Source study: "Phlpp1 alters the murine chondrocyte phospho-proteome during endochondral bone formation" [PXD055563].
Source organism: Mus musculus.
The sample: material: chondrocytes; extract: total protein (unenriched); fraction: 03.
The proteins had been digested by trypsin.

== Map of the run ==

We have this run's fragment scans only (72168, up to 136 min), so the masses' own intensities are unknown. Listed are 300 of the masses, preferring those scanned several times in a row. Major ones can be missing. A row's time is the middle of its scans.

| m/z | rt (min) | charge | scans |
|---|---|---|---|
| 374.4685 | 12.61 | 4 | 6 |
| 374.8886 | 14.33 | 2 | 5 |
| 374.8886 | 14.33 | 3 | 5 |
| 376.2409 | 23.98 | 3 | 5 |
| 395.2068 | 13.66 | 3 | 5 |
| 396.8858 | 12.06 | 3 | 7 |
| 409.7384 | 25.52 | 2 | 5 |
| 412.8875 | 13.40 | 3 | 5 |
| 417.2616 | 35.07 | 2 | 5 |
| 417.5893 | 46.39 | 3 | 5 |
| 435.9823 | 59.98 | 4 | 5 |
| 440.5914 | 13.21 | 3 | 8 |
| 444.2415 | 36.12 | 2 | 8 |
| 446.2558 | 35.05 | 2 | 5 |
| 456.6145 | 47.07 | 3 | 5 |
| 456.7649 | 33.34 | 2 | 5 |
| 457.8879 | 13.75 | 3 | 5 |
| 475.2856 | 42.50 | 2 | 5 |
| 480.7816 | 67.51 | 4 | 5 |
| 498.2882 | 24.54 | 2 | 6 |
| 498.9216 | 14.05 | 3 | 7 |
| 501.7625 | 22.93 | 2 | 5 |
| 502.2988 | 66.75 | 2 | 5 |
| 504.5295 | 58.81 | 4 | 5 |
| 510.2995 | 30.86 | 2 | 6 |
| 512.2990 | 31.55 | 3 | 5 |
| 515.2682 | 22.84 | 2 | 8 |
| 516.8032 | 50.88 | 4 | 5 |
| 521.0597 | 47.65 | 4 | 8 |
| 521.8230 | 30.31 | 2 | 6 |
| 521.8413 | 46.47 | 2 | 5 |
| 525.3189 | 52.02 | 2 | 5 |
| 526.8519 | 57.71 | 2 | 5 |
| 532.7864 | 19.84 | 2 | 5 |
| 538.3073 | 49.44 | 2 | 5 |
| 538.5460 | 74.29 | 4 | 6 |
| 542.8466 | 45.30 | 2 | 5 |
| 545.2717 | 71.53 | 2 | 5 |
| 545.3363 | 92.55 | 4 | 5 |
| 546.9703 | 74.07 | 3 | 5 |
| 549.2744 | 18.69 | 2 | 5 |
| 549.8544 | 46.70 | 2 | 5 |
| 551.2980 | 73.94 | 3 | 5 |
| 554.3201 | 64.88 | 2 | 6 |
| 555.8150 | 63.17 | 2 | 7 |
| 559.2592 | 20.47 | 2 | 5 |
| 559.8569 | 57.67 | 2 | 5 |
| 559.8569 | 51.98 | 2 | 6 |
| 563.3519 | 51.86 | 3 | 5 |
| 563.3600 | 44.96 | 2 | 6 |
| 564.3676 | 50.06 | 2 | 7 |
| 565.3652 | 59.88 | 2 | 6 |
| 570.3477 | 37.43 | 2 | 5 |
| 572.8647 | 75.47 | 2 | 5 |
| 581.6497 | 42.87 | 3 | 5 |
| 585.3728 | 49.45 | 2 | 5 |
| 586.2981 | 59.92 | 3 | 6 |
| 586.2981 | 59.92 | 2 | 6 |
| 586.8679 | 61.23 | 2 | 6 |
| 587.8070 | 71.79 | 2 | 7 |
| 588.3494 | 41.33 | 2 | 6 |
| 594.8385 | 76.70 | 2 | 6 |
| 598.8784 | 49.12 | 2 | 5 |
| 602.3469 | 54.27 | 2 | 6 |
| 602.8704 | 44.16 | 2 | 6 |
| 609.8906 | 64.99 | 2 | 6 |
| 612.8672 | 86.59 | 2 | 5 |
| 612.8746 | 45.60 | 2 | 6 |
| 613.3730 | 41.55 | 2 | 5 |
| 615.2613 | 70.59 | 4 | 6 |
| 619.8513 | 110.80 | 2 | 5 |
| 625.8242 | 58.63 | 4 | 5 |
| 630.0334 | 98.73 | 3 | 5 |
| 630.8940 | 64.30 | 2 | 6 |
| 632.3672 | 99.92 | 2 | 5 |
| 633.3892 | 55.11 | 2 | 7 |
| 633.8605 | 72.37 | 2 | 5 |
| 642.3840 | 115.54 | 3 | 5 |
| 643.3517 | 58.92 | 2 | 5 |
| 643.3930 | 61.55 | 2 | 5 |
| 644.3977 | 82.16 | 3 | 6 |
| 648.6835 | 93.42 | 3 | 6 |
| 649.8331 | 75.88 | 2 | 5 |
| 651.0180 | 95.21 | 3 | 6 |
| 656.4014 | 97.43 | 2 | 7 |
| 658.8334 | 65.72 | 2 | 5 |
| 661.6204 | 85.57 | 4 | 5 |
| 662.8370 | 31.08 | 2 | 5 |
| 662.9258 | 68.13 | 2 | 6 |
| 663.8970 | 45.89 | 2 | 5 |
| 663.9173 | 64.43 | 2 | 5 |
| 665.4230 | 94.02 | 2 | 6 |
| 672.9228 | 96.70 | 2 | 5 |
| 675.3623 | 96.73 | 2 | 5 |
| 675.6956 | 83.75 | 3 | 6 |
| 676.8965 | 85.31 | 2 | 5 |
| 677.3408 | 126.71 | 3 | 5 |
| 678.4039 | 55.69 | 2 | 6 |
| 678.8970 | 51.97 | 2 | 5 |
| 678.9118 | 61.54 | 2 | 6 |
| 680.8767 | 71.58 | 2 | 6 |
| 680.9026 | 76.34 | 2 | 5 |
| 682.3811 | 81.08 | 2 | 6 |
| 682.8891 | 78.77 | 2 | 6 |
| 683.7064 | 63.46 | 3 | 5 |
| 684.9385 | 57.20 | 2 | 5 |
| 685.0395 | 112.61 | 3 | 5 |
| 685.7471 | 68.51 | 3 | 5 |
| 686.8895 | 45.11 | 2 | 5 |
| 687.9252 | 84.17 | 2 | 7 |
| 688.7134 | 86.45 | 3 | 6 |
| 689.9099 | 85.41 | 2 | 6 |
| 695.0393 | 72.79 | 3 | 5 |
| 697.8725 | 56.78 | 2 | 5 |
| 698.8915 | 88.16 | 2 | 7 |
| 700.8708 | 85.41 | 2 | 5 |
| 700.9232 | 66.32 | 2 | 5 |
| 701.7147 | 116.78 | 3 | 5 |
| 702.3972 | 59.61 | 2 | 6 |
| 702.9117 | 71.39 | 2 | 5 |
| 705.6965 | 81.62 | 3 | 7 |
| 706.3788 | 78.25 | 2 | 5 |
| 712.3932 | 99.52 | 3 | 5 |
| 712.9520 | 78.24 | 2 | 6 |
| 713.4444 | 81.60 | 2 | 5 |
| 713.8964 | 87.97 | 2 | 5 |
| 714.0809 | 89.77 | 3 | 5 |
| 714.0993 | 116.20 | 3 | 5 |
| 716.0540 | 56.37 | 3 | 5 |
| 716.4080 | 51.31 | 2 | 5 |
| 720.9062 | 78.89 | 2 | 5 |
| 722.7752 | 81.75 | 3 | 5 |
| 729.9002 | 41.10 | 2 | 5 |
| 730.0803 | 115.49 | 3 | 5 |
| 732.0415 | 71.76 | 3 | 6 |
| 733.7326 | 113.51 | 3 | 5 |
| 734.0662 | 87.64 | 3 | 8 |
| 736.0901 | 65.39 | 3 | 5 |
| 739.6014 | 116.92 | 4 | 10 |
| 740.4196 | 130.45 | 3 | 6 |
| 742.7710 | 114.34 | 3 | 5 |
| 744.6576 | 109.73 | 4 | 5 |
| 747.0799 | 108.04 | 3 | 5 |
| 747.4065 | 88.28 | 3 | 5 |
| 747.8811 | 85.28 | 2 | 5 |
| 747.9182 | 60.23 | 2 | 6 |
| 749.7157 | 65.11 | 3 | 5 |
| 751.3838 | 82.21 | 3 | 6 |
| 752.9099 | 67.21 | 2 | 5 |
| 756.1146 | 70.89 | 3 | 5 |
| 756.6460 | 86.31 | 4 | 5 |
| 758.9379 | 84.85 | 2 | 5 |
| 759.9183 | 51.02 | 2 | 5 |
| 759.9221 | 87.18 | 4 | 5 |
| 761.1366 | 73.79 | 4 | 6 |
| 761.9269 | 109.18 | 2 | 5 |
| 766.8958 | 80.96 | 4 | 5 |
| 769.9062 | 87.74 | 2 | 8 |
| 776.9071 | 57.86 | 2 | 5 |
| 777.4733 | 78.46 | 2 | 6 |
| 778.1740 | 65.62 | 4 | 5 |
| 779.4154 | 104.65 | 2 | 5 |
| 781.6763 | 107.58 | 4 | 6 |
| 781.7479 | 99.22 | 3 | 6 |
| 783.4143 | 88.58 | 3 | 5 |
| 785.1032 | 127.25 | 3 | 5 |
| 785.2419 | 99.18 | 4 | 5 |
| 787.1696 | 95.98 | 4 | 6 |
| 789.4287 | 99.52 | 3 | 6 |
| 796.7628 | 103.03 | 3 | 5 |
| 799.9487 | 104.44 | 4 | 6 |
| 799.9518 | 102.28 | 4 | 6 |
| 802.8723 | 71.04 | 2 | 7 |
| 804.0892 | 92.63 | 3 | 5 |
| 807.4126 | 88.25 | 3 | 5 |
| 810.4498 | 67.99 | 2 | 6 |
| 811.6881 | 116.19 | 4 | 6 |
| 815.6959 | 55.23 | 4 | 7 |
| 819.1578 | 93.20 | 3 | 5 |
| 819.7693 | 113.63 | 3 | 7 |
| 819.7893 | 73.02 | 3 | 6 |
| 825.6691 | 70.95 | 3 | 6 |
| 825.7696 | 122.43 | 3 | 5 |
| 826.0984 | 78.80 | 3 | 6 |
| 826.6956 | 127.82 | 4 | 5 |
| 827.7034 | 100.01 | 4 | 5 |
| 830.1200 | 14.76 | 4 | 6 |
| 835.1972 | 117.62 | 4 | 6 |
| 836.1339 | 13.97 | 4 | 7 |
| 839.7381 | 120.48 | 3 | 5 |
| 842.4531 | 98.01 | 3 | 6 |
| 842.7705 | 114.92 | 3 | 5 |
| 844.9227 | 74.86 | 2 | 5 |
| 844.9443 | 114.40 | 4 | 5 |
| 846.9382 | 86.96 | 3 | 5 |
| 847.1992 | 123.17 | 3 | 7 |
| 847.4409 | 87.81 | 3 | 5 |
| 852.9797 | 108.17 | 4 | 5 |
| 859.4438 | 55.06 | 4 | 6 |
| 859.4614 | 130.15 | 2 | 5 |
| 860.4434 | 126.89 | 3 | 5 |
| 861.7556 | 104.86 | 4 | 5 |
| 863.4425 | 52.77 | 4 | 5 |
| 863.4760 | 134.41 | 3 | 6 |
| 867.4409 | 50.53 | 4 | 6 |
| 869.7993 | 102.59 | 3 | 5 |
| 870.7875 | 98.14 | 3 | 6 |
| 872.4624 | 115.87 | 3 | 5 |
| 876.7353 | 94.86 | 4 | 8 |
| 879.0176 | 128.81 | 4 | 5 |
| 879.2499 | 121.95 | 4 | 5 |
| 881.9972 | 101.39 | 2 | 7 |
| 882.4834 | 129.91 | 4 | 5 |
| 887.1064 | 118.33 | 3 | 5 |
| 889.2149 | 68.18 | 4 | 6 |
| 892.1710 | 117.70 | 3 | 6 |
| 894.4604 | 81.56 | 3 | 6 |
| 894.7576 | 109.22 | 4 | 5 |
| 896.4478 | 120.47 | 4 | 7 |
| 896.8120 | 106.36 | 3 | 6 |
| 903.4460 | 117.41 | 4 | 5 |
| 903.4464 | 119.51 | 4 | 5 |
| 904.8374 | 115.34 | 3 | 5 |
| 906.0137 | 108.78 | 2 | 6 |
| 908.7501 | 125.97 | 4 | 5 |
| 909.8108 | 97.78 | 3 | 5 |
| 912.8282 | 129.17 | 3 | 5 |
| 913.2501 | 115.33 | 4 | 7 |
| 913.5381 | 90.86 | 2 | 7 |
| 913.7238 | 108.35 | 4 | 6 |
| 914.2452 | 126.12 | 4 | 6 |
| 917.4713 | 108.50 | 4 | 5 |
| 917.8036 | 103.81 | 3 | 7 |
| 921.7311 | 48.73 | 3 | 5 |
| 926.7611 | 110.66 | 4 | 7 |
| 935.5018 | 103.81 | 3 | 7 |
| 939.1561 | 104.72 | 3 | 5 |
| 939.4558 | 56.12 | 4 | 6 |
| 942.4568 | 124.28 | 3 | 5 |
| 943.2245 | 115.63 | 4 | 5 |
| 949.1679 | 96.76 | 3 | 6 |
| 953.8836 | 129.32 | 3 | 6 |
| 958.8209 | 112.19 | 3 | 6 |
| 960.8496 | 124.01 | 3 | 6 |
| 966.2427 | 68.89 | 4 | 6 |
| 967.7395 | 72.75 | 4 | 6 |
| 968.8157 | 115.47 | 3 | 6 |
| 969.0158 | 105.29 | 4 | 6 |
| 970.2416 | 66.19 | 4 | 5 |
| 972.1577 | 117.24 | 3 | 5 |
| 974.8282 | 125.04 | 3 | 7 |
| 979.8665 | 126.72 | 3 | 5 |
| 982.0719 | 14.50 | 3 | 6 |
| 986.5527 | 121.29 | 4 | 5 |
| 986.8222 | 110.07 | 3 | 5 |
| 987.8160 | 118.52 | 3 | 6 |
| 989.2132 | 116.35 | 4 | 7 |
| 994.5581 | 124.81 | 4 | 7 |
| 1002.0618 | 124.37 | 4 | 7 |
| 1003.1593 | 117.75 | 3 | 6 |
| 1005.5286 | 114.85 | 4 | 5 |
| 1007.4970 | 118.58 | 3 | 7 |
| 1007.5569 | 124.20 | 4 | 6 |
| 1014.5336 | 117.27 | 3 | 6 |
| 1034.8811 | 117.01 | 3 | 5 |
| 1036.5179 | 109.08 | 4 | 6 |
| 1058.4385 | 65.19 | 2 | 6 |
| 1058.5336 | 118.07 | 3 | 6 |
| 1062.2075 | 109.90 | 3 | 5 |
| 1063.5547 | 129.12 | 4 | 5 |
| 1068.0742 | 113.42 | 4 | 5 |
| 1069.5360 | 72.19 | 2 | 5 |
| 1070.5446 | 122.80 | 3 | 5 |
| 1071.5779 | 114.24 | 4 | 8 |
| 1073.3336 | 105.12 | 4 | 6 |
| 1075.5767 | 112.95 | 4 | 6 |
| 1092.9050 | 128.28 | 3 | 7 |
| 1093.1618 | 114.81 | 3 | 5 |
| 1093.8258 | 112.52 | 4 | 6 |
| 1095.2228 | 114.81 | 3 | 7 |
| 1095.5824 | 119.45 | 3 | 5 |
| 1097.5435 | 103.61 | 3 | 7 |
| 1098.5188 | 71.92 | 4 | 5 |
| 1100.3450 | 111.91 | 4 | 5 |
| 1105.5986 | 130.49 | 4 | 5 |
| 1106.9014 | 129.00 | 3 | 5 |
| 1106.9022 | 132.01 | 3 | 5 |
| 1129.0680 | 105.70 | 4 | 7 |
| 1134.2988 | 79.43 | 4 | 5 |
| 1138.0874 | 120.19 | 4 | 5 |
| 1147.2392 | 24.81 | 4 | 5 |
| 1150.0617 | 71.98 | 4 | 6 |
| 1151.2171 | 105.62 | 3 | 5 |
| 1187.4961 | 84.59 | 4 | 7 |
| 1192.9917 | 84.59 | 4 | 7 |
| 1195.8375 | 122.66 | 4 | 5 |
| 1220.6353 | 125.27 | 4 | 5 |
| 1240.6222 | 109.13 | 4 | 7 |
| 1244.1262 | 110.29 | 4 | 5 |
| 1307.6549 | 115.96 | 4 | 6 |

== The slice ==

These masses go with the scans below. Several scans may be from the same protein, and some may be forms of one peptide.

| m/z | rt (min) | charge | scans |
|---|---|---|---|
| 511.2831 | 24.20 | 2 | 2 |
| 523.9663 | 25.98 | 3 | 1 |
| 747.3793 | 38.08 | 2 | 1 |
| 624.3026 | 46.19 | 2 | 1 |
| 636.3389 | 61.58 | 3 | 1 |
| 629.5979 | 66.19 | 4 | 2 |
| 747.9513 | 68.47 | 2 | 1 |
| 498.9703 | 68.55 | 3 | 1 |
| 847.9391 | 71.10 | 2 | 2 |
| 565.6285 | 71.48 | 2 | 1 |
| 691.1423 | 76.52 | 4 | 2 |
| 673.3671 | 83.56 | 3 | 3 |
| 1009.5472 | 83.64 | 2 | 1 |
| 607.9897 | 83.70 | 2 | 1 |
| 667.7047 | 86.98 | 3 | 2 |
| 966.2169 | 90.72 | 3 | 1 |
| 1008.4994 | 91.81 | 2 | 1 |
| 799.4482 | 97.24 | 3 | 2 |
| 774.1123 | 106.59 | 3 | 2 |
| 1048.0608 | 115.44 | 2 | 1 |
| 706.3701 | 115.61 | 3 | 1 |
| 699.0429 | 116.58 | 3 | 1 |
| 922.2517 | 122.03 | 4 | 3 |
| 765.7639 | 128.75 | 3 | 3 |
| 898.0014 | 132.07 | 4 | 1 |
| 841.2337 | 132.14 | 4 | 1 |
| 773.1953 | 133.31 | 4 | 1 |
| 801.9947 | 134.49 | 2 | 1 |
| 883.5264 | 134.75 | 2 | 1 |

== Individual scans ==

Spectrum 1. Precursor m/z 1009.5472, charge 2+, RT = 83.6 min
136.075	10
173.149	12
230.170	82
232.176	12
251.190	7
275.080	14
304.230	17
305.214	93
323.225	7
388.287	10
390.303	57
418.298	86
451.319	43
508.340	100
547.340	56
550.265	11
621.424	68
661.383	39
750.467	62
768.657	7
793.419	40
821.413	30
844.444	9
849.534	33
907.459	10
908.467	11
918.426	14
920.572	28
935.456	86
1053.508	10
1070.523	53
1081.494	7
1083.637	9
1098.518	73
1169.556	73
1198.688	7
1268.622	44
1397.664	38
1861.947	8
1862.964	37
Assignments: 451.319 y1, 508.340 y2, 621.424 y3, 750.467 y4, 849.534 y5, 920.572 y6, 1083.637 y7, 418.298 b1, 547.340 b2, 661.383 b3, 821.413 b4, 935.456 b5, 1098.518 b6, 1169.556 b7, 1268.622 b8, 1397.664 b9, 918.426 b5-NH3, 1081.494 b6-NH3, 390.303 a1, 793.419 a4, 907.459 a5, 1070.523 a6, 275.080 NC[+57.0215] internal, 136.075 immonium Y, 305.214 intact tag, 908.467 a5 M+1
Sequences that fit:
1) [+304.2071]-LENC[+57.0215]NYAVELGK[+304.2071] (confidence 85%)
2) [+304.2071]-IENC[+57.0215]NYAVELGK[+304.2071] (confidence 15%)
From: Plastin-3 (Pls3, Q99K51) (or a close relative)

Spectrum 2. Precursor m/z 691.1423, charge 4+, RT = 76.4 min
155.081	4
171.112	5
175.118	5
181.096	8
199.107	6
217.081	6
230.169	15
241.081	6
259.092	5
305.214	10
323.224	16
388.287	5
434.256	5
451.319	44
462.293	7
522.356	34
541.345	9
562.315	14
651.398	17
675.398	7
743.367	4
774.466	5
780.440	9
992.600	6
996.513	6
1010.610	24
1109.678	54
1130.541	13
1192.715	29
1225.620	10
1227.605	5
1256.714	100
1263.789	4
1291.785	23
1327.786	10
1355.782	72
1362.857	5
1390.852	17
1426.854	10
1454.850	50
Assignments: 451.319 y1, 522.356 y2, 651.398 y3, 780.440 y4, 996.513 y6, 462.293 b3^2, 1010.610 b4, 1109.678 b5, 1256.714 b6, 1355.782 b7, 1454.850 b8, 992.600 b4-H2O, 1192.715 b6-CH4SO, 1291.785 b7-CH4SO, 1390.852 b8-CH4SO, 1327.786 a7, 1426.854 a8, 171.112 PT-CO internal, 181.096 PT-H2O internal, 199.107 PT internal, 217.081 ES internal, 241.081 EE-H2O internal, 259.092 EE internal, 305.214 intact tag
Sequences that fit:
1) [+304.2071]-K[+304.2071]GESVM[+15.9949]VVPTLSEEEAK[+304.2071] (confidence 99%)
From: Peroxiredoxin-6 (Prdx6, O08709)

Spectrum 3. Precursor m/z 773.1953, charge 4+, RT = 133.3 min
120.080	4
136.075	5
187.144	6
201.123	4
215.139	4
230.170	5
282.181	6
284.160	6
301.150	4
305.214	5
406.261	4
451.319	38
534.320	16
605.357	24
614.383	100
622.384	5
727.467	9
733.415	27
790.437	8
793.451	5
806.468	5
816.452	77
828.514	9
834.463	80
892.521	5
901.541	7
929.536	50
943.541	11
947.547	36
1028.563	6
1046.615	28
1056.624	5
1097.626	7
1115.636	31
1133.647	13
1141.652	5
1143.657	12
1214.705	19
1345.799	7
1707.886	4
Assignments: 451.319 y1, 614.383 y2, 727.467 y3, 828.514 y4, 943.541 y5, 1056.624 y6, 1143.657 y7, 406.261 b1, 534.320 b2, 605.357 b3, 733.415 b4, 834.463 b5, 947.547 b6, 1046.615 b7, 1133.647 b8, 1345.799 b10, 816.452 b5-H2O, 1115.636 b8-H2O, 1214.705 b9-H2O, 806.468 a5, 187.144 TI-CO internal, 201.123 LS internal, 215.139 TI internal, 301.150 AQT internal, 136.075 immonium Y, 305.214 intact tag
Sequences that fit:
1) [+304.2071]-TQAQTIVSVLSTLSNVSLDTIYK[+304.2071] (confidence 99%)
From: Coiled-coil domain-containing protein 90B, mitochondrial (Ccdc90b, Q8C3X2)

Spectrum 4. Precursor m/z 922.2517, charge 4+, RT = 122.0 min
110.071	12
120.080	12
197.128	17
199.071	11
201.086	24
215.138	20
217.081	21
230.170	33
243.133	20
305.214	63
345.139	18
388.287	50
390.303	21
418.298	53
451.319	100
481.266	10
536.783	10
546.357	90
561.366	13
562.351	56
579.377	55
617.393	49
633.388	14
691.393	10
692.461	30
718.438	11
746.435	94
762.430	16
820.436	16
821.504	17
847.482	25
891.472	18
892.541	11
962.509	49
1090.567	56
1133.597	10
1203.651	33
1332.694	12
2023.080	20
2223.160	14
Assignments: 451.319 y1, 579.377 y2, 692.461 y3, 821.504 y4, 892.541 y5, 418.298 b1, 546.357 b2, 617.393 b3, 746.435 b4, 847.482 b5, 962.509 b6, 1090.567 b7, 1203.651 b8, 1332.694 b9, 2023.080 b12, 2223.160 b14, 561.366 y2-H2O, 562.351 y2-NH3, 390.303 a1, 718.438 a4, 199.071 TD-H2O internal, 201.086 AE internal, 215.138 LE-CO internal, 217.081 TD internal, 243.133 LE internal, 345.139 TDQ internal, 633.388 EK[+304.2071]A internal, 691.393 EEK[+304.2071] internal, 762.430 EEK[+304.2071]A internal, 820.436 EEEK[+304.2071] internal, 305.214 intact tag
Sequences that fit:
1) [+304.2071]-LQAETDQLEEEK[+304.2071]AELESEIAELQK[+304.2071] (confidence 99%)
From: Protein FosB (Fosb, P13346)

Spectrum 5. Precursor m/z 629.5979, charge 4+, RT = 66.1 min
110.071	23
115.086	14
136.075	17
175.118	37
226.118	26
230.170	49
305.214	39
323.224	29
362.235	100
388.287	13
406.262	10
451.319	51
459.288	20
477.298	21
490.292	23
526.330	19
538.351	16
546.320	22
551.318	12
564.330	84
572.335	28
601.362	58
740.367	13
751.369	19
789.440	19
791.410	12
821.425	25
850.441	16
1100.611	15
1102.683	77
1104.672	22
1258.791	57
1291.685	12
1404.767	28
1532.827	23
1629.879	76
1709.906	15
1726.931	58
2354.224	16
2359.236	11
Assignments: 175.118 y1, 821.425 y7, 1291.685 y11, 1404.767 y12, 1532.827 y13, 1629.879 y14, 1726.931 y15, 406.262 b1, 477.298 b2, 564.330 b3, 789.440 b5, 1709.906 y15-NH3, 459.288 b2-H2O, 546.320 b3-H2O, 110.071 immonium H, 305.214 intact tag
Sequences that fit:
1) [+304.2071]-TASPQPPQLSNLRPPSHIDR (confidence 99%)
From: Protein-lysine 6-oxidase (Lox, P28301)

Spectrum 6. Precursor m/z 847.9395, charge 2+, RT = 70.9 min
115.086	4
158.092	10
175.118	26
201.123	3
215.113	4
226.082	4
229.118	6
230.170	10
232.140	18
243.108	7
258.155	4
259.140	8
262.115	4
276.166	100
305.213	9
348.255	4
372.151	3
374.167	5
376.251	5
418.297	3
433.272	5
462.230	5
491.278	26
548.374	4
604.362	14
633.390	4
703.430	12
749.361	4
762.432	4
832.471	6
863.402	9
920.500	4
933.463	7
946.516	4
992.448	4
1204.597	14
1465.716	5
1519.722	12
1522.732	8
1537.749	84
Assignments: 175.118 y1, 276.166 y2, 749.361 y6, 863.402 y7, 992.448 y8, 1204.597 y10, 376.251 b1, 491.278 b2, 604.362 b3, 703.430 b4, 832.471 b5, 946.516 b6, 158.092 y1-NH3, 258.155 y2-H2O, 259.140 y2-NH3, 374.167 y3-NH3, 348.255 a1, 201.123 DI-CO internal, 215.113 NQ-CO internal, 229.118 DI internal, 243.108 NQ internal, 372.151 ENQ internal, 305.213 intact tag
Sequences that fit:
1) [+304.2071]-ADIVENQVMDTR (confidence 99%)
From: Glutathione S-transferase Mu 1 (Gstm1, P10649)
Probable second peptide in the scan: [+304.2071]-QSLEASLAETEGR (2+, m/z 847.95): 232.140 y2, 462.230 y4, 633.390 b3, 762.432 b4, 920.500 b6, 933.463 y9

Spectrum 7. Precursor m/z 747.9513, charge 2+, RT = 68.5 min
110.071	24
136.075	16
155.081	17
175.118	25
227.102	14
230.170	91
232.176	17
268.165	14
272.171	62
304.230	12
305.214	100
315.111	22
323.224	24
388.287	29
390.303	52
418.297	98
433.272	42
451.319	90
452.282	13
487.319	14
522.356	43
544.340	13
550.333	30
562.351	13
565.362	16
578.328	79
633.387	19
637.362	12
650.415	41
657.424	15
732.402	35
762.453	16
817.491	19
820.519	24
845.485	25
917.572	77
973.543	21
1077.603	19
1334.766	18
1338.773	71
Assignments: 451.319 y1, 522.356 y2, 650.415 y3, 820.519 y5, 917.572 y6, 1077.603 y7, 418.297 b1, 578.328 b2, 732.402 b4, 845.485 b5, 973.543 b6, 633.387 y3-NH3, 390.303 a1, 550.333 a2, 817.491 a5, 155.081 PG internal, 268.165 PGI internal, 315.111 C[+57.0215]PG internal, 305.214 intact tag
Sequences that fit:
1) [+304.2071]-LC[+57.0215]PGIQAK[+304.2071] (confidence 99%)
From: Lysophosphatidylserine lipase ABHD12 (Abhd12, Q99LR1)

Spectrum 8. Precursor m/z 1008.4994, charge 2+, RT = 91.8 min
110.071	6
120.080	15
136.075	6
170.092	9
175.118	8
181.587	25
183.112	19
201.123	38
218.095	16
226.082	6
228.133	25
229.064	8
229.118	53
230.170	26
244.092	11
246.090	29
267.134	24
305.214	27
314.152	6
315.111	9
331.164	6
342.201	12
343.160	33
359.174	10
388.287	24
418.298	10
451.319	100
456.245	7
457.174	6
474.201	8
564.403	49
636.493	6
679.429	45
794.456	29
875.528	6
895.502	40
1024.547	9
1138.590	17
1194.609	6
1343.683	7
Assignments: 451.319 y1, 564.403 y2, 679.429 y3, 794.456 y4, 895.502 y5, 1024.547 y6, 1138.590 y7, 229.118 b2, 342.201 b3, 456.245 b4, 201.123 a2, 218.095 NM-CO internal, 226.082 NE-H2O internal, 228.133 IN internal, 244.092 NE internal, 246.090 NM internal, 343.160 DIN internal, 359.174 INM internal, 474.201 DINM internal, 120.080 immonium F, 305.214 intact tag
Sequences that fit:
1) IDINMSGFNETDDLK[+304.2071] (confidence 99%)
From: Plastin-3 (Pls3, Q99K51)

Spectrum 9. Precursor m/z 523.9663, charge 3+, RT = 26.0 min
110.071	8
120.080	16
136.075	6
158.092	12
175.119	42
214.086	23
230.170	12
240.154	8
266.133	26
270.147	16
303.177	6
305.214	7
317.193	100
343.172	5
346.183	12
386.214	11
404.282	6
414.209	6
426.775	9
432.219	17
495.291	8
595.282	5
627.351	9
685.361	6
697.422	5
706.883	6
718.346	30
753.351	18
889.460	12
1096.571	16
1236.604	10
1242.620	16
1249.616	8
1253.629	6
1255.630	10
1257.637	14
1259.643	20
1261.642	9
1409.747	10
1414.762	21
Assignments: 175.119 y1, 317.193 y3, 432.219 y4, 718.346 y7, 426.775 b2^2, 627.351 b6^2, 158.092 y1-NH3, 414.209 y4-H2O, 305.214 intact tag
Sequences that fit:
1) [+304.2071]-K[+304.2071]DAQSN[+0.9840]AAR (confidence 98%)
From: ATP-dependent RNA helicase A (Dhx9, O70133)

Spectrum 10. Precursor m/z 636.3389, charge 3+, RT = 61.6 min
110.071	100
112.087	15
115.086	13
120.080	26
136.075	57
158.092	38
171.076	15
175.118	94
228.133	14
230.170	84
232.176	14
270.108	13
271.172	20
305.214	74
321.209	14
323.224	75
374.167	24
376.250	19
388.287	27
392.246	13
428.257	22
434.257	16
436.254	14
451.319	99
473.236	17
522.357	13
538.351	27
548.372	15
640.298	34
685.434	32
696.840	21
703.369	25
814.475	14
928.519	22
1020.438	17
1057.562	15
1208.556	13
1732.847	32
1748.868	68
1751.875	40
Assignments: 175.118 y1, 685.434 y6, 814.475 y7, 928.519 y8, 1057.562 y9, 436.254 b1, 640.298 b8^2, 696.840 b9^2, 158.092 y1-NH3, 112.087 immonium R-NH3, 305.214 intact tag
Sequences that fit:
1) [+304.2071]-MREEENEGIVQLR (confidence 99%)
From: Cullin-5 (Cul5, Q9D5V5)

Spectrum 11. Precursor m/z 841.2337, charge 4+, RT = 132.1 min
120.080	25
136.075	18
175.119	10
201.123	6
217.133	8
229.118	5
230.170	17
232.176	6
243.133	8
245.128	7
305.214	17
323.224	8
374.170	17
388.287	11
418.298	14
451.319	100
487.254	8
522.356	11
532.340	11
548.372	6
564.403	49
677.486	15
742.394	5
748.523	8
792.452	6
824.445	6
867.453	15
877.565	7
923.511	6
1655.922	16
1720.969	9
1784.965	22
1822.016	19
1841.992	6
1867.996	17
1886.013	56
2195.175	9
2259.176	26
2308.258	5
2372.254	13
Assignments: 451.319 y1, 564.403 y2, 677.486 y3, 748.523 y4, 877.565 y5, 418.298 b1, 867.453 b5, 1655.922 b9, 1784.965 b10, 1886.013 b11, 2259.176 b14, 2372.254 b15, 1720.969 b10-CH4SO, 1822.016 b11-CH4SO, 1867.996 b11-H2O, 2195.175 b14-CH4SO, 2308.258 b15-CH4SO, 217.133 PF-CO internal, 243.133 EL internal, 245.128 PF internal, 374.170 PFE internal, 487.254 PFEL internal, 120.080 immonium F, 305.214 intact tag
Sequences that fit:
1) [+304.2071]-LSM[+15.9949]SQLNEK[+304.2071]ETPFELIEALLK[+304.2071] (confidence 99%)
From: ATP-dependent RNA helicase A (Dhx9, O70133)

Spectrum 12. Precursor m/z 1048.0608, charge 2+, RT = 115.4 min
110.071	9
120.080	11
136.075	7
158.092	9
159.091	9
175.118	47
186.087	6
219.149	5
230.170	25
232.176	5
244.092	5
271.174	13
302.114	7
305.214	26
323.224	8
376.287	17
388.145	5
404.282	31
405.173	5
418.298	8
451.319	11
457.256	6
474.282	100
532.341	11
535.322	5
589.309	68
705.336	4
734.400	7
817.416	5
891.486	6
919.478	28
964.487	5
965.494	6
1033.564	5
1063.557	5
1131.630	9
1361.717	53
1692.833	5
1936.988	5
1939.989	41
Assignments: 175.118 y1, 474.282 y3, 589.309 y4, 817.416 y6, 964.487 y7, 1063.557 y8, 1361.717 y11, 404.282 b1, 532.341 b2, 734.400 b4, 919.478 b6, 1131.630 b8, 158.092 y1-NH3, 271.174 y2-NH3, 457.256 y3-NH3, 376.287 a1, 891.486 a6, 186.087 GQ internal, 302.114 DW internal, 388.145 QSDG internal, 120.080 immonium F, 159.091 immonium W, 305.214 intact tag, 965.494 y7 M+1
Sequences that fit:
1) [+304.2071]-VQSDGQIVFIDDWIR (confidence 99%)
From: ATP-dependent RNA helicase A (Dhx9, O70133)

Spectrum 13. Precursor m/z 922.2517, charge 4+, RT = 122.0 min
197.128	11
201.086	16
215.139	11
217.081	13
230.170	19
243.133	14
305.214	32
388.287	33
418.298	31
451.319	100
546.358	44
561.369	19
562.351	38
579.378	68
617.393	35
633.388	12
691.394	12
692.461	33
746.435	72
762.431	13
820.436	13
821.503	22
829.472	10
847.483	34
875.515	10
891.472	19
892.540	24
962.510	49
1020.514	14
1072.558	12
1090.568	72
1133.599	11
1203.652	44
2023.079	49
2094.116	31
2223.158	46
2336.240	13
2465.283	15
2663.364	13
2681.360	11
Same precursor as scan 4 and at about the same time. Shared peaks include that scan's b8, b12, b14, y1, y2, y3, y4 and y5.
Assignments: 451.319 y1, 579.378 y2, 692.461 y3, 821.503 y4, 892.540 y5, 418.298 b1, 546.358 b2, 617.393 b3, 746.435 b4, 847.483 b5, 962.510 b6, 1090.568 b7, 1203.652 b8, 2023.079 b12, 2094.116 b13, 2223.158 b14, 2336.240 b15, 2465.283 b16, 2681.360 b18, 561.369 y2-H2O, 562.351 y2-NH3, 875.515 y5-NH3, 829.472 b5-H2O, 1072.558 b7-H2O, 2663.364 b18-H2O, 201.086 AE internal, 215.139 LE-CO internal, 217.081 TD internal, 243.133 LE internal, 633.388 EK[+304.2071]A internal, 691.394 EEK[+304.2071] internal, 762.431 EEK[+304.2071]A internal, 820.436 EEEK[+304.2071] internal, 305.214 intact tag
Sequences that fit:
1) [+304.2071]-LQAETDQLEEEK[+304.2071]AELESEIAELQK[+304.2071] (confidence 99%)
From: Protein FosB (Fosb, P13346)

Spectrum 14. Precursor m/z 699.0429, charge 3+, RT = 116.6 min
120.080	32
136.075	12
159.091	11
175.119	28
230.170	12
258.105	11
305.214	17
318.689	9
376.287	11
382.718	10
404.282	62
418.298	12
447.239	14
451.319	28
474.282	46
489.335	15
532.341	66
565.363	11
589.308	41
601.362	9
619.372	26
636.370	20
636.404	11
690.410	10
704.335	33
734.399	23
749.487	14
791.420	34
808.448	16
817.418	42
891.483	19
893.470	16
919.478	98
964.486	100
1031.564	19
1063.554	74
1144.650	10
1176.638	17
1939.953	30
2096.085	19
The same neutral mass as scan 12, in a different charge state. The peaks in common include scan 12's b4, b6, y1, y3, y4, y6, y7 and y8.
Assignments: 175.119 y1, 474.282 y3, 589.308 y4, 704.335 y5, 817.418 y6, 964.486 y7, 1063.554 y8, 1176.638 y9, 404.282 b1, 532.341 b2, 619.372 b3, 734.399 b4, 791.420 b5, 919.478 b6, 601.362 b3-H2O, 376.287 a1, 891.483 a6, 120.080 immonium F, 159.091 immonium W, 305.214 intact tag
Sequences that fit:
1) [+304.2071]-VQSDGQIVFIDDWIR (confidence 99%)
From: ATP-dependent RNA helicase A (Dhx9, O70133)

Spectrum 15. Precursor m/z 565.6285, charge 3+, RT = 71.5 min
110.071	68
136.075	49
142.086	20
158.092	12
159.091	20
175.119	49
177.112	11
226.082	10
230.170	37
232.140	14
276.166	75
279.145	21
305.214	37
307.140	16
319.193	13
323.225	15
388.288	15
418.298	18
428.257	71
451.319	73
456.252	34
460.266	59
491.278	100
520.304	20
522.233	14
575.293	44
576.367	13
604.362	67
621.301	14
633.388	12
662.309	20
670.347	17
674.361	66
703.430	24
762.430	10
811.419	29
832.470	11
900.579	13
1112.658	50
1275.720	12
The same neutral mass as scan 6, at another charge. The peaks in common include that scan's b2, b3, b4, b5, y1 and y2.
Assignments: 175.119 y1, 276.166 y2, 522.233 y4, 621.301 y5, 491.278 b2, 604.362 b3, 703.430 b4, 832.470 b5, 158.092 y1-NH3, 576.367 a3, 305.214 intact tag
Sequences that fit:
1) [+304.2071]-ADIVENQVMDTR (confidence 99%)
From: Glutathione S-transferase Mu 1 (Gstm1, P10649)

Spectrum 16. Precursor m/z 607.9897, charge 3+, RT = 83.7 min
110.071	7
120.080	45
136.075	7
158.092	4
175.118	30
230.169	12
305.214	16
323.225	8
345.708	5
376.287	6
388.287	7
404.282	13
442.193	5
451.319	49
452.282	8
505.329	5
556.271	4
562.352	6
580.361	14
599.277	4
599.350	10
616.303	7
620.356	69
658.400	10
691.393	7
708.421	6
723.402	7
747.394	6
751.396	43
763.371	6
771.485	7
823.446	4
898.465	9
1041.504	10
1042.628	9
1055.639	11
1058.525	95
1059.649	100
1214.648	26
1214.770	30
Assignments: 451.319 y1, 580.361 y2, 708.421 y3, 823.446 y4, 404.282 b1, 505.329 b2, 620.356 b3, 751.396 b4, 898.465 b5, 562.352 y2-H2O, 691.393 y3-NH3, 345.708 y3-H2O^2, 376.287 a1, 723.402 a4, 120.080 immonium F, 305.214 intact tag
Sequences that fit:
1) [+304.2071]-VTDMFTDQEK[+304.2071] (confidence 99%)
From: Coiled-coil domain-containing protein 90B, mitochondrial (Ccdc90b, Q8C3X2)

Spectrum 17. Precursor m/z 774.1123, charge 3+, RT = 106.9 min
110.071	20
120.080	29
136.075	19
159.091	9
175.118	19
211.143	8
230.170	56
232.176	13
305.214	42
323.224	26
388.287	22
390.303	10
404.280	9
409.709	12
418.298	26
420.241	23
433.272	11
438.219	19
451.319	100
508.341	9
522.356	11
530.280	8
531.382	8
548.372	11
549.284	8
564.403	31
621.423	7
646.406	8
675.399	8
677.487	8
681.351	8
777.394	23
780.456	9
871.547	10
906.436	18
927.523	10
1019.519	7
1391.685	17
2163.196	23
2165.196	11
Assignments: 451.319 y1, 522.356 y2, 420.241 b1, 549.284 b2, 777.394 b4, 906.436 b5, 1019.519 b6, 780.456 K[+304.2071]EAF internal, 120.080 immonium F, 305.214 intact tag
Sequences that fit:
1) [+304.2071]-DELDELK[+304.2071]EAFAK[+304.2071] (confidence 99%)
From: Plastin-3 (Pls3, Q99K51)

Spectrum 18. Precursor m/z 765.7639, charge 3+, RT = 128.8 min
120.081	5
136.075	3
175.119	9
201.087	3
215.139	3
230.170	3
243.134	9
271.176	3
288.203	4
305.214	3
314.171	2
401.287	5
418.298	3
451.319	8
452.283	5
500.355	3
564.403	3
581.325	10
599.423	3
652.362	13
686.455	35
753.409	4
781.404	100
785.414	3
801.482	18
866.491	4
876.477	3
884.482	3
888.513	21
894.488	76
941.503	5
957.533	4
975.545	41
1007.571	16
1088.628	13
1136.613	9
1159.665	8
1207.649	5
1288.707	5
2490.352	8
Assignments: 175.119 y1, 288.203 y2, 401.287 y3, 500.355 y4, 599.423 y5, 686.455 y6, 801.482 y7, 888.513 y8, 975.545 y9, 1088.628 y10, 1159.665 y11, 1288.707 y12, 452.283 b1, 581.325 b2, 652.362 b3, 781.404 b4, 894.488 b5, 1007.571 b6, 1136.613 b7, 1207.649 b8, 271.176 y2-NH3, 957.533 y9-H2O, 876.477 b5-H2O, 753.409 a4, 866.491 a5, 201.087 EA internal, 215.139 EI-CO internal, 243.134 EI internal, 314.171 AEI internal, 120.081 immonium F, 305.214 intact tag
Sequences that fit:
1) [+304.2071]-FEAEILEAISSN[+0.9840]SVVIIR (confidence 99%)
From: ATP-dependent RNA helicase A (Dhx9, O70133)

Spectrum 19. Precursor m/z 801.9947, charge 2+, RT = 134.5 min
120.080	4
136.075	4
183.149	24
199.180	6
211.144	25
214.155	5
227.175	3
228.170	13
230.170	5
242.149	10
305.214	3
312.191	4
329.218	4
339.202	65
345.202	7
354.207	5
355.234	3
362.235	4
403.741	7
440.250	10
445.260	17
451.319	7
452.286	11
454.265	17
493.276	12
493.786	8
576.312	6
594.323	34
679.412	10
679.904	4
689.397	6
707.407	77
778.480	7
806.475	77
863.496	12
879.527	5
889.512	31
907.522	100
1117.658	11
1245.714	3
Assignments: 362.235 b1, 493.276 b2, 594.323 b3, 707.407 b4, 806.475 b5, 907.522 b6, 1117.658 b8, 1245.714 b9, 227.175 y2-H2O, 576.312 b3-H2O, 689.397 b4-H2O, 889.512 b6-H2O, 679.412 a4, 778.480 a5, 879.527 a6, 183.149 PL-CO internal, 211.144 PL internal, 214.155 LQ-CO internal, 242.149 LQ internal, 312.191 TPL internal, 339.202 PLQ internal, 355.234 LQL internal, 440.250 TPLQ internal, 452.286 PLQL internal, 305.214 intact tag
Sequences that fit:
1) [+304.2071]-GMTLVTPLQLLL (confidence 99%)
From: ATP-dependent RNA helicase A (Dhx9, O70133)

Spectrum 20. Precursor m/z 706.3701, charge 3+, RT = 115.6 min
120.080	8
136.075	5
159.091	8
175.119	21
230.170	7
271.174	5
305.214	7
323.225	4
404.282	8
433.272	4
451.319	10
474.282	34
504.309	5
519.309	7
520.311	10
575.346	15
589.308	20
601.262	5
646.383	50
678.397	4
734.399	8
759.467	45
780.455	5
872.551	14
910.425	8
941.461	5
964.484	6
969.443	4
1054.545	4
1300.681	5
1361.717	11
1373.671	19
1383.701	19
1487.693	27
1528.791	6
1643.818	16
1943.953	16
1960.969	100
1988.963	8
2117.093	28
Relative to scan 12, the neutral mass is about 21.98 Da heavier. Shared peaks include that scan's b1, y1, y3, y4, y7 and y11. Moved by the same mass: that scan's b6 to 941.461.
Assignments: 175.119 y1, 474.282 y3, 589.308 y4, 964.484 y7, 1361.717 y11, 404.282 b1, 941.461 b6, 1054.545 b7, 1300.681 b9, 1528.791 b11, 1643.818 b12, 271.174 y2-NH3, 2117.093 prec, 120.080 immonium F, 159.091 immonium W, 305.214 intact tag
Sequences that fit:
1) [+304.2071]-VQSDGQIVFIDDWIR with a sodium ion in place of a proton (+21.982 Da); the site is not settled (confidence 90%)
From: ATP-dependent RNA helicase A (Dhx9, O70133)

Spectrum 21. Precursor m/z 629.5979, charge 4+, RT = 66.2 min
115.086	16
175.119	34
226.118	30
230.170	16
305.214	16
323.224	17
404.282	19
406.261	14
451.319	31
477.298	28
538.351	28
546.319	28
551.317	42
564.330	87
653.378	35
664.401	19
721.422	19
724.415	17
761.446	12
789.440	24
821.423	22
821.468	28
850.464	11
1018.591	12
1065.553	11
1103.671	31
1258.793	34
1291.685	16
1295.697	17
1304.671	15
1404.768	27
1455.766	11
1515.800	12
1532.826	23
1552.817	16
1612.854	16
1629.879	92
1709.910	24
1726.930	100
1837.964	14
Same precursor as scan 5 and at about the same time. The peaks in common include that scan's b5, y1, y7, y11, y12, y13, y14 and y15.
Assignments: 175.119 y1, 821.423 y7, 1291.685 y11, 1404.768 y12, 1532.826 y13, 1629.879 y14, 1726.930 y15, 406.261 b1, 477.298 b2, 564.330 b3, 789.440 b5, 1515.800 y13-NH3, 1612.854 y14-NH3, 1709.910 y15-NH3, 1837.964 y16-NH3, 546.319 b3-H2O, 761.446 a5, 226.118 PQ internal, 305.214 intact tag
Sequences that fit:
1) [+304.2071]-TASPQPPQLSNLRPPSHIDR (confidence 99%)
From: Protein-lysine 6-oxidase (Lox, P28301)

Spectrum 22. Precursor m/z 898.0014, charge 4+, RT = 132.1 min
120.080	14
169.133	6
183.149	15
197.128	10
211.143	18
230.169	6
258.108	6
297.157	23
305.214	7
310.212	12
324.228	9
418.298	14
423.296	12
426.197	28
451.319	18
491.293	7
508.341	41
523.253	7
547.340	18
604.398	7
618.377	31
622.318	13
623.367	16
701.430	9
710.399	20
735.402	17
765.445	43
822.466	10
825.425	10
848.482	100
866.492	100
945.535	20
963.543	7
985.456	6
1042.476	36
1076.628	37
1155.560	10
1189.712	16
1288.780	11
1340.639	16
Assignments: 451.319 y1, 508.341 y2, 623.367 y3, 710.399 y4, 825.425 y5, 985.456 y6, 1042.476 y7, 1155.560 y8, 1340.639 y10, 418.298 b1, 547.340 b2, 618.377 b3, 765.445 b4, 866.492 b5, 963.543 b6, 1076.628 b7, 1189.712 b8, 1288.780 b9, 848.482 b5-H2O, 945.535 b6-H2O, 169.133 VP-CO internal, 183.149 PL-CO internal, 197.128 VP internal, 211.143 PL internal, 258.108 QE internal, 297.157 PAQ internal, 310.212 LVP internal, 324.228 PLL internal, 423.296 PLLV internal, 426.197 PAQE internal, 523.253 PAQEP internal, 622.318 PAQEPV internal, 120.080 immonium F, 305.214 intact tag
Sequences that fit:
1) [+304.2071]-IEAFTPLLVPAQEPVILLGQIGC[+57.0215]DSN[+0.9840]GK[+304.2071] (confidence 99%)
From: DNA polymerase alpha subunit B (Pola2, P33611)

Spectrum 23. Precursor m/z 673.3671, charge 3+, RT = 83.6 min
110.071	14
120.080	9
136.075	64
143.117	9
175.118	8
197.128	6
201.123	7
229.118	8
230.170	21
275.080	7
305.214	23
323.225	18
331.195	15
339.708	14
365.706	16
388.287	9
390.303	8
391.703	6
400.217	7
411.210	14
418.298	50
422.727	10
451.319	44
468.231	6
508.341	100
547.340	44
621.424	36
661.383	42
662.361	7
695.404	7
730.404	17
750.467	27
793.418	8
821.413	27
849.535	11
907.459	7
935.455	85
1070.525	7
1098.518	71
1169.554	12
The same neutral mass as scan 1, at another charge and at about the same time. The peaks in common include that scan's b5, b6, b7, y1, y2, y3, y4 and y5.
Assignments: 451.319 y1, 508.341 y2, 621.424 y3, 750.467 y4, 849.535 y5, 418.298 b1, 547.340 b2, 661.383 b3, 821.413 b4, 935.455 b5, 1098.518 b6, 1169.554 b7, 390.303 a1, 793.418 a4, 907.459 a5, 1070.525 a6, 201.123 VE-CO internal, 229.118 VE internal, 275.080 NC[+57.0215] internal, 136.075 immonium Y, 305.214 intact tag
Sequences that fit:
1) [+304.2071]-LENC[+57.0215]NYAVELGK[+304.2071] (confidence 85%)
2) [+304.2071]-IENC[+57.0215]NYAVELGK[+304.2071] (confidence 15%)
From: Plastin-3 (Pls3, Q99K51) (or a close relative)

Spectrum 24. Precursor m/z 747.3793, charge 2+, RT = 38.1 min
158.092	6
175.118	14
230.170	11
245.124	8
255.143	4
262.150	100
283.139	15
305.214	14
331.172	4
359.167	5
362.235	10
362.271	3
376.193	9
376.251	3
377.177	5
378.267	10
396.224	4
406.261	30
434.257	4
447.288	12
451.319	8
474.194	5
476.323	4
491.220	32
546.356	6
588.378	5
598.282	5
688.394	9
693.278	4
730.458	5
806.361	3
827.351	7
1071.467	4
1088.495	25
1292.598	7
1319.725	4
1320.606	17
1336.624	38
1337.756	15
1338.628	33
Assignments: 175.118 y1, 262.150 y2, 377.177 y3, 491.220 y4, 693.278 y6, 806.361 y7, 1088.495 y10, 406.261 b1, 688.394 b4, 158.092 y1-NH3, 245.124 y2-NH3, 359.167 y3-H2O, 474.194 y4-NH3, 1071.467 y10-NH3, 378.267 a1, 283.139 PGQ internal, 396.224 PGQL internal, 598.282 PGQLSD internal, 305.214 intact tag
Sequences that fit:
1) [+304.2071]-TPGQLSDNN[+0.9840]SR (confidence 85%)
2) [+304.2071]-TPGQLSDN[+0.9840]NSR (confidence 10%)
From: Vacuolar protein sorting-associated protein 26B (Vps26b, Q8C0E2)

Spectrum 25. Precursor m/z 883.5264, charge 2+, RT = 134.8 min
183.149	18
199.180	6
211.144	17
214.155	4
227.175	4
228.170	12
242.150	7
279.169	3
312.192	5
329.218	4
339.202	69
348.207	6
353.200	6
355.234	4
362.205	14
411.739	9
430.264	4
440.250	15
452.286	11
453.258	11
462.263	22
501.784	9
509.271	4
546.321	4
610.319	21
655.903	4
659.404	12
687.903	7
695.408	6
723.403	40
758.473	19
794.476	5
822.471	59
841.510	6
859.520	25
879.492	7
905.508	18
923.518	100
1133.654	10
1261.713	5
Assignments: 279.169 y2, 509.271 b2, 610.319 b3, 723.403 b4, 822.471 b5, 923.518 b6, 1133.654 b8, 1261.713 b9, 546.321 b3-CH4SO, 659.404 b4-CH4SO, 758.473 b5-CH4SO, 859.520 b6-CH4SO, 905.508 b6-H2O, 695.408 a4, 794.476 a5, 183.149 PL-CO internal, 199.180 LL-CO internal, 211.144 PL internal, 214.155 LQ-CO internal, 227.175 LL internal, 242.150 LQ internal, 312.192 TPL internal, 339.202 PLQ internal, 355.234 LQL internal, 440.250 TPLQ internal, 452.286 PLQL internal
Sequences that fit:
1) [+304.2071]-GM[+15.9949]TLVTPLQLLLF (confidence 99%)
From: ATP-dependent RNA helicase A (Dhx9, O70133)

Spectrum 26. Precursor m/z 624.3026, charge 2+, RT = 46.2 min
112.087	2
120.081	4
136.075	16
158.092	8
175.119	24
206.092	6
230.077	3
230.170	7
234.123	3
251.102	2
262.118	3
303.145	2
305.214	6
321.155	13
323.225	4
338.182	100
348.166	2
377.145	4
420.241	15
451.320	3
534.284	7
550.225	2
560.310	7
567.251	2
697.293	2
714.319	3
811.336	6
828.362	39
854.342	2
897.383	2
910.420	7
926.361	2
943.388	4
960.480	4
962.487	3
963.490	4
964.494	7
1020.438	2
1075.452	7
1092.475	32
Assignments: 175.119 y1, 338.182 y2, 567.251 y5, 714.319 y6, 828.362 y7, 420.241 b1, 534.284 b2, 910.420 b6, 158.092 y1-NH3, 321.155 y2-NH3, 550.225 y5-NH3, 697.293 y6-NH3, 811.336 y7-NH3, 230.077 GGD internal, 234.123 NF-CO internal, 262.118 NF internal, 377.145 FGGD internal, 112.087 immonium R-NH3, 120.081 immonium F, 136.075 immonium Y, 305.214 intact tag
Sequences that fit:
1) [+304.2071]-N[+0.9840]NFGGDYR (confidence 99%)
From: ATP-dependent RNA helicase A (Dhx9, O70133)

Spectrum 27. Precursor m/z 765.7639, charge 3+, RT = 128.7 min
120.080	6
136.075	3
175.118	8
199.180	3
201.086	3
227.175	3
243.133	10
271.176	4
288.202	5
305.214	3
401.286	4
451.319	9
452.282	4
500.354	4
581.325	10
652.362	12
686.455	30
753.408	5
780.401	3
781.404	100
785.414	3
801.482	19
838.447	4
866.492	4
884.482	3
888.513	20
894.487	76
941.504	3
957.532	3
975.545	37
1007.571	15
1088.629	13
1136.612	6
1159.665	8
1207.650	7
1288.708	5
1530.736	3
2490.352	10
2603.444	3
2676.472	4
Same precursor as scan 18 and at about the same time. Shared peaks include scan 18's y4, y6, y7, y8, y9, y10, y11 and y12.
Assignments: 175.118 y1, 288.202 y2, 401.286 y3, 500.354 y4, 686.455 y6, 801.482 y7, 888.513 y8, 975.545 y9, 1088.629 y10, 1159.665 y11, 1288.708 y12, 452.282 b1, 581.325 b2, 652.362 b3, 781.404 b4, 894.487 b5, 1007.571 b6, 1136.612 b7, 1207.650 b8, 271.176 y2-NH3, 957.532 y9-H2O, 753.408 a4, 866.492 a5, 199.180 IL-CO internal, 201.086 EA internal, 227.175 IL internal, 243.133 EI internal, 120.080 immonium F, 305.214 intact tag
Sequences that fit:
1) [+304.2071]-FEAEILEAISSN[+0.9840]SVVIIR (confidence 99%)
From: ATP-dependent RNA helicase A (Dhx9, O70133)

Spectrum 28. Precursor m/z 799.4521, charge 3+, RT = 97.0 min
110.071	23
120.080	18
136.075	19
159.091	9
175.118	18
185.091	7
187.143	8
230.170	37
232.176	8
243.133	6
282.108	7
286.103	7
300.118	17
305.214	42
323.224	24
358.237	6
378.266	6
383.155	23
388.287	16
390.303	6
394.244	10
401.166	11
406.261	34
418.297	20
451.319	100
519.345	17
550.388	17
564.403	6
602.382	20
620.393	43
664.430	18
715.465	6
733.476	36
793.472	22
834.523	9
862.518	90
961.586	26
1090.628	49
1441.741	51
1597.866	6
Assignments: 451.319 y1, 550.388 y2, 664.430 y3, 793.472 y4, 406.261 b1, 519.345 b2, 620.393 b3, 733.476 b4, 862.518 b5, 961.586 b6, 1090.628 b7, 602.382 b3-H2O, 715.465 b4-H2O, 378.266 a1, 834.523 a5, 185.091 PS internal, 243.133 LE internal, 282.108 PSD-H2O internal, 300.118 PSD internal, 401.166 PSDT internal, 305.214 intact tag
Sequences that fit:
1) [+304.2071]-TITLEVEPSDTIENVK[+304.2071] (confidence 99%)
From: Ubiquitin-ribosomal protein eS31 fusion protein (Rps27a, P62983) (or a close relative)

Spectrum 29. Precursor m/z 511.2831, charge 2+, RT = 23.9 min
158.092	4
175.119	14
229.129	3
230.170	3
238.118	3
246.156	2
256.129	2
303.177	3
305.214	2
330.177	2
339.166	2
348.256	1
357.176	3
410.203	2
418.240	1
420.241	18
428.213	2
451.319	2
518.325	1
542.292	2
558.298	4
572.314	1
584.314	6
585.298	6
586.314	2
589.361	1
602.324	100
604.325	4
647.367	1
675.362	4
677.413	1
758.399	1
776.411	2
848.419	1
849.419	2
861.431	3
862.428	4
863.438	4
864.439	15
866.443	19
Assignments: 175.119 y1, 246.156 y2, 418.240 y4, 602.324 y6, 420.241 b1, 604.325 b3, 675.362 b4, 776.411 b5, 158.092 y1-NH3, 229.129 y2-NH3, 330.177 y3-NH3, 584.314 y6-H2O, 585.298 y6-NH3, 586.314 b3-H2O, 758.399 b5-H2O, 647.367 a4, 238.118 PSA-H2O internal, 256.129 PSA internal, 357.176 PSAT internal, 428.213 PSATA internal, 305.214 intact tag
Sequences that fit:
1) [+304.2071]-DPSATAR (confidence 99%)
From: Protein-lysine 6-oxidase (Lox, P28301)

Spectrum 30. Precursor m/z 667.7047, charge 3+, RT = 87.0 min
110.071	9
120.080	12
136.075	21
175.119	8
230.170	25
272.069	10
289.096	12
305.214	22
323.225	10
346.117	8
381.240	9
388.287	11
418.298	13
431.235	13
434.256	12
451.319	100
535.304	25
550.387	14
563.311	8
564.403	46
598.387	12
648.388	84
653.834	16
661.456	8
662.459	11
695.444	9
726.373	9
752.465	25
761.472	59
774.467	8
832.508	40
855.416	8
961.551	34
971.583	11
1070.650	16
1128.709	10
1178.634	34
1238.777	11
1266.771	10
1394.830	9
Assignments: 451.319 y1, 564.403 y2, 695.444 y3, 752.465 y4, 434.256 b1, 535.304 b2, 648.388 b3, 761.472 b4, 832.508 b5, 961.551 b6, 289.096 C[+57.0215]Q internal, 346.117 C[+57.0215]QG internal, 305.214 intact tag
Sequences that fit:
1) [+304.2071]-ETILAEC[+57.0215]QGMIK[+304.2071] (confidence 99%)
From: Cullin-5 (Cul5, Q9D5V5)

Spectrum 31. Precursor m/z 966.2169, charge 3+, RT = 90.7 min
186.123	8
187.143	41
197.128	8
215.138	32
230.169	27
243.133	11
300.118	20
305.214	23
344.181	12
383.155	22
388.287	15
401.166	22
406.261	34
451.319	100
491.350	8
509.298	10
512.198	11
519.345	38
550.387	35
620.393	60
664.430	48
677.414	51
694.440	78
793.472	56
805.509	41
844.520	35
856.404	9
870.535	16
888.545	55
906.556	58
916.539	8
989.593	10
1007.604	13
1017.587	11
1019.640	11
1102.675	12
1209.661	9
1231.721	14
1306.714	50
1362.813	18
Relative to scan 28, the neutral mass is about 500.29 Da heavier. The peaks in common include scan 28's y1, y2, y3 and y4. Shifted by that mass: that scan's b1 to 906.556 (b6 here), b2 to 1019.640 (b7 here), b5 to 1362.813 (b10 here).
Assignments: 451.319 y1, 550.387 y2, 664.430 y3, 793.472 y4, 1007.604 y6, 1209.661 y8, 1306.714 y9, 215.138 b2, 805.509 b5, 906.556 b6, 1019.640 b7, 1362.813 b10, 989.593 y6-H2O, 197.128 b2-H2O, 888.545 b6-H2O, 1102.675 b8-H2O, 187.143 a2, 243.133 LE internal, 300.118 PSD internal, 344.181 TLE internal, 401.166 PSDT internal, 305.214 intact tag
Sequences that fit:
1) TLTGK[+304.2071]TITLEVEPSDTIENVK[+304.2071] (confidence 98%)
From: Ubiquitin-ribosomal protein eS31 fusion protein (Rps27a, P62983) (or a close relative)

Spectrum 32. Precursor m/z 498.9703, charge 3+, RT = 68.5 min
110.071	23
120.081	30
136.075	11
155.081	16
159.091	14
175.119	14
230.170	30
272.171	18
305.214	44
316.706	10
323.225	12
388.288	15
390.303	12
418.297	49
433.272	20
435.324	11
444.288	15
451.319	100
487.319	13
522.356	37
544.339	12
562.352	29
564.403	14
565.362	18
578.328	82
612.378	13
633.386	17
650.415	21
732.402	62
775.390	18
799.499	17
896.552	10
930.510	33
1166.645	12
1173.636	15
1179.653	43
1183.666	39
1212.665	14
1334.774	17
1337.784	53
The same neutral mass as scan 7, at another charge and at about the same time. The peaks in common include that scan's b1, b2, b4, y1, y2 and y3.
Assignments: 451.319 y1, 522.356 y2, 650.415 y3, 418.297 b1, 578.328 b2, 732.402 b4, 633.386 y3-NH3, 390.303 a1, 305.214 intact tag
Sequences that fit:
1) [+304.2071]-LC[+57.0215]PGIQAK[+304.2071] (confidence 99%)
From: Lysophosphatidylserine lipase ABHD12 (Abhd12, Q99LR1)

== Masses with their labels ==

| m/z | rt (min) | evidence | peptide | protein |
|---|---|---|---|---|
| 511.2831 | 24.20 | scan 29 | [+304.2071]-DPSATAR | Lox |
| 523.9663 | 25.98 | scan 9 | [+304.2071]-K[+304.2071]DAQSN[+0.9840]AAR | Dhx9 |
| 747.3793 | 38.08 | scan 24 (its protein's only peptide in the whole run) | [+304.2071]-TPGQLSDNN[+0.9840]SR (site uncertain) | Vps26b (rests on one peptide) |
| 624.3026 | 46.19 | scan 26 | [+304.2071]-N[+0.9840]NFGGDYR | Dhx9 |
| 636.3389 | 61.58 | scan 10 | [+304.2071]-MREEENEGIVQLR | Cul5 |
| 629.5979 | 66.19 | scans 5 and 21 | [+304.2071]-TASPQPPQLSNLRPPSHIDR | Lox |
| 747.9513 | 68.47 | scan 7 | [+304.2071]-LC[+57.0215]PGIQAK[+304.2071] | Abhd12 |
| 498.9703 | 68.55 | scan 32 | [+304.2071]-LC[+57.0215]PGIQAK[+304.2071] | Abhd12 |
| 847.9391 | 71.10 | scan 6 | [+304.2071]-ADIVENQVMDTR | Gstm1 |
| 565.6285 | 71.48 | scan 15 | [+304.2071]-ADIVENQVMDTR | Gstm1 |
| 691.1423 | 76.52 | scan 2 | [+304.2071]-K[+304.2071]GESVM[+15.9949]VVPTLSEEEAK[+304.2071] | Prdx6 |
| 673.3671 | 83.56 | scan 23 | [+304.2071]-LENC[+57.0215]NYAVELGK[+304.2071] | Pls3 (or a close relative) |
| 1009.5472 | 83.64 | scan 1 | [+304.2071]-LENC[+57.0215]NYAVELGK[+304.2071] | Pls3 (or a close relative) |
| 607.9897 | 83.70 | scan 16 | [+304.2071]-VTDMFTDQEK[+304.2071] | Ccdc90b |
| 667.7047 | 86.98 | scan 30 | [+304.2071]-ETILAEC[+57.0215]QGMIK[+304.2071] | Cul5 |
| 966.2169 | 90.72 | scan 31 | TLTGK[+304.2071]TITLEVEPSDTIENVK[+304.2071] | Rps27a (or a close relative) |
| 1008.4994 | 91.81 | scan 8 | IDINMSGFNETDDLK[+304.2071] | Pls3 |
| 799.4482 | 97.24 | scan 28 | [+304.2071]-TITLEVEPSDTIENVK[+304.2071] | Rps27a (or a close relative) |
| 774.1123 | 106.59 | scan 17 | [+304.2071]-DELDELK[+304.2071]EAFAK[+304.2071] | Pls3 |
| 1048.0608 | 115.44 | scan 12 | [+304.2071]-VQSDGQIVFIDDWIR | Dhx9 |
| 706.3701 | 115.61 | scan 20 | [+304.2071]-VQSDGQIVFIDDWIR, carrying a sodium ion in place of a proton (+21.982 Da) at an undetermined site | Dhx9 |
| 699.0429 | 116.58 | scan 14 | [+304.2071]-VQSDGQIVFIDDWIR | Dhx9 |
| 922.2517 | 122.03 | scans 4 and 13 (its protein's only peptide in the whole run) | [+304.2071]-LQAETDQLEEEK[+304.2071]AELESEIAELQK[+304.2071] | Fosb (rests on one peptide) |
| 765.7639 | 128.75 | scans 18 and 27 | [+304.2071]-FEAEILEAISSN[+0.9840]SVVIIR | Dhx9 |
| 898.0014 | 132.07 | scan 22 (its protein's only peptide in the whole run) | [+304.2071]-IEAFTPLLVPAQEPVILLGQIGC[+57.0215]DSN[+0.9840]GK[+304.2071] | Pola2 (rests on one peptide) |
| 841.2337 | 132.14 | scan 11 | [+304.2071]-LSM[+15.9949]SQLNEK[+304.2071]ETPFELIEALLK[+304.2071] | Dhx9 |
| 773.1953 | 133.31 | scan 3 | [+304.2071]-TQAQTIVSVLSTLSNVSLDTIYK[+304.2071] | Ccdc90b |
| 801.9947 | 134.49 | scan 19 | [+304.2071]-GMTLVTPLQLLL | Dhx9 |
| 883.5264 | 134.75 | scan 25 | [+304.2071]-GM[+15.9949]TLVTPLQLLLF | Dhx9 |

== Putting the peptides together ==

- Scans 1, 8, 17 and 23: 3 peptides of Plastin-3 (Pls3, Q99K51). These scans cover residues 12-23, 321-335 and 460-471 of its 630 residues. 1 of the peptides could also come from a close relative.
- Scans 3 and 16: 2 peptides of Coiled-coil domain-containing protein 90B, mitochondrial (Ccdc90b, Q8C3X2). These scans cover residues 78-100 and 177-186 of its 256 residues.
- Scans 5, 21 and 29: 2 peptides of Protein-lysine 6-oxidase (Lox, P28301). These scans cover residues 65-71 and 140-159 of its 411 residues.
- Scans 9, 11, 12, 14, 18, 19, 20, 25, 26 and 27: 7 peptides of ATP-dependent RNA helicase A (Dhx9, O70133). These scans cover residues 55-63, 395-412, 624-644, 1060-1072, 1077-1091 and 1332-1339 of its 1380 residues.
- Scans 10 and 30: 2 peptides of Cullin-5 (Cul5, Q9D5V5). These scans cover residues 275-286 and 699-711 of its 780 residues.
- Scans 28 and 31: 2 peptides of Ubiquitin-ribosomal protein eS31 fusion protein (Rps27a, P62983). These scans cover residues 7-27 of its 156 residues. Each could also come from a close relative.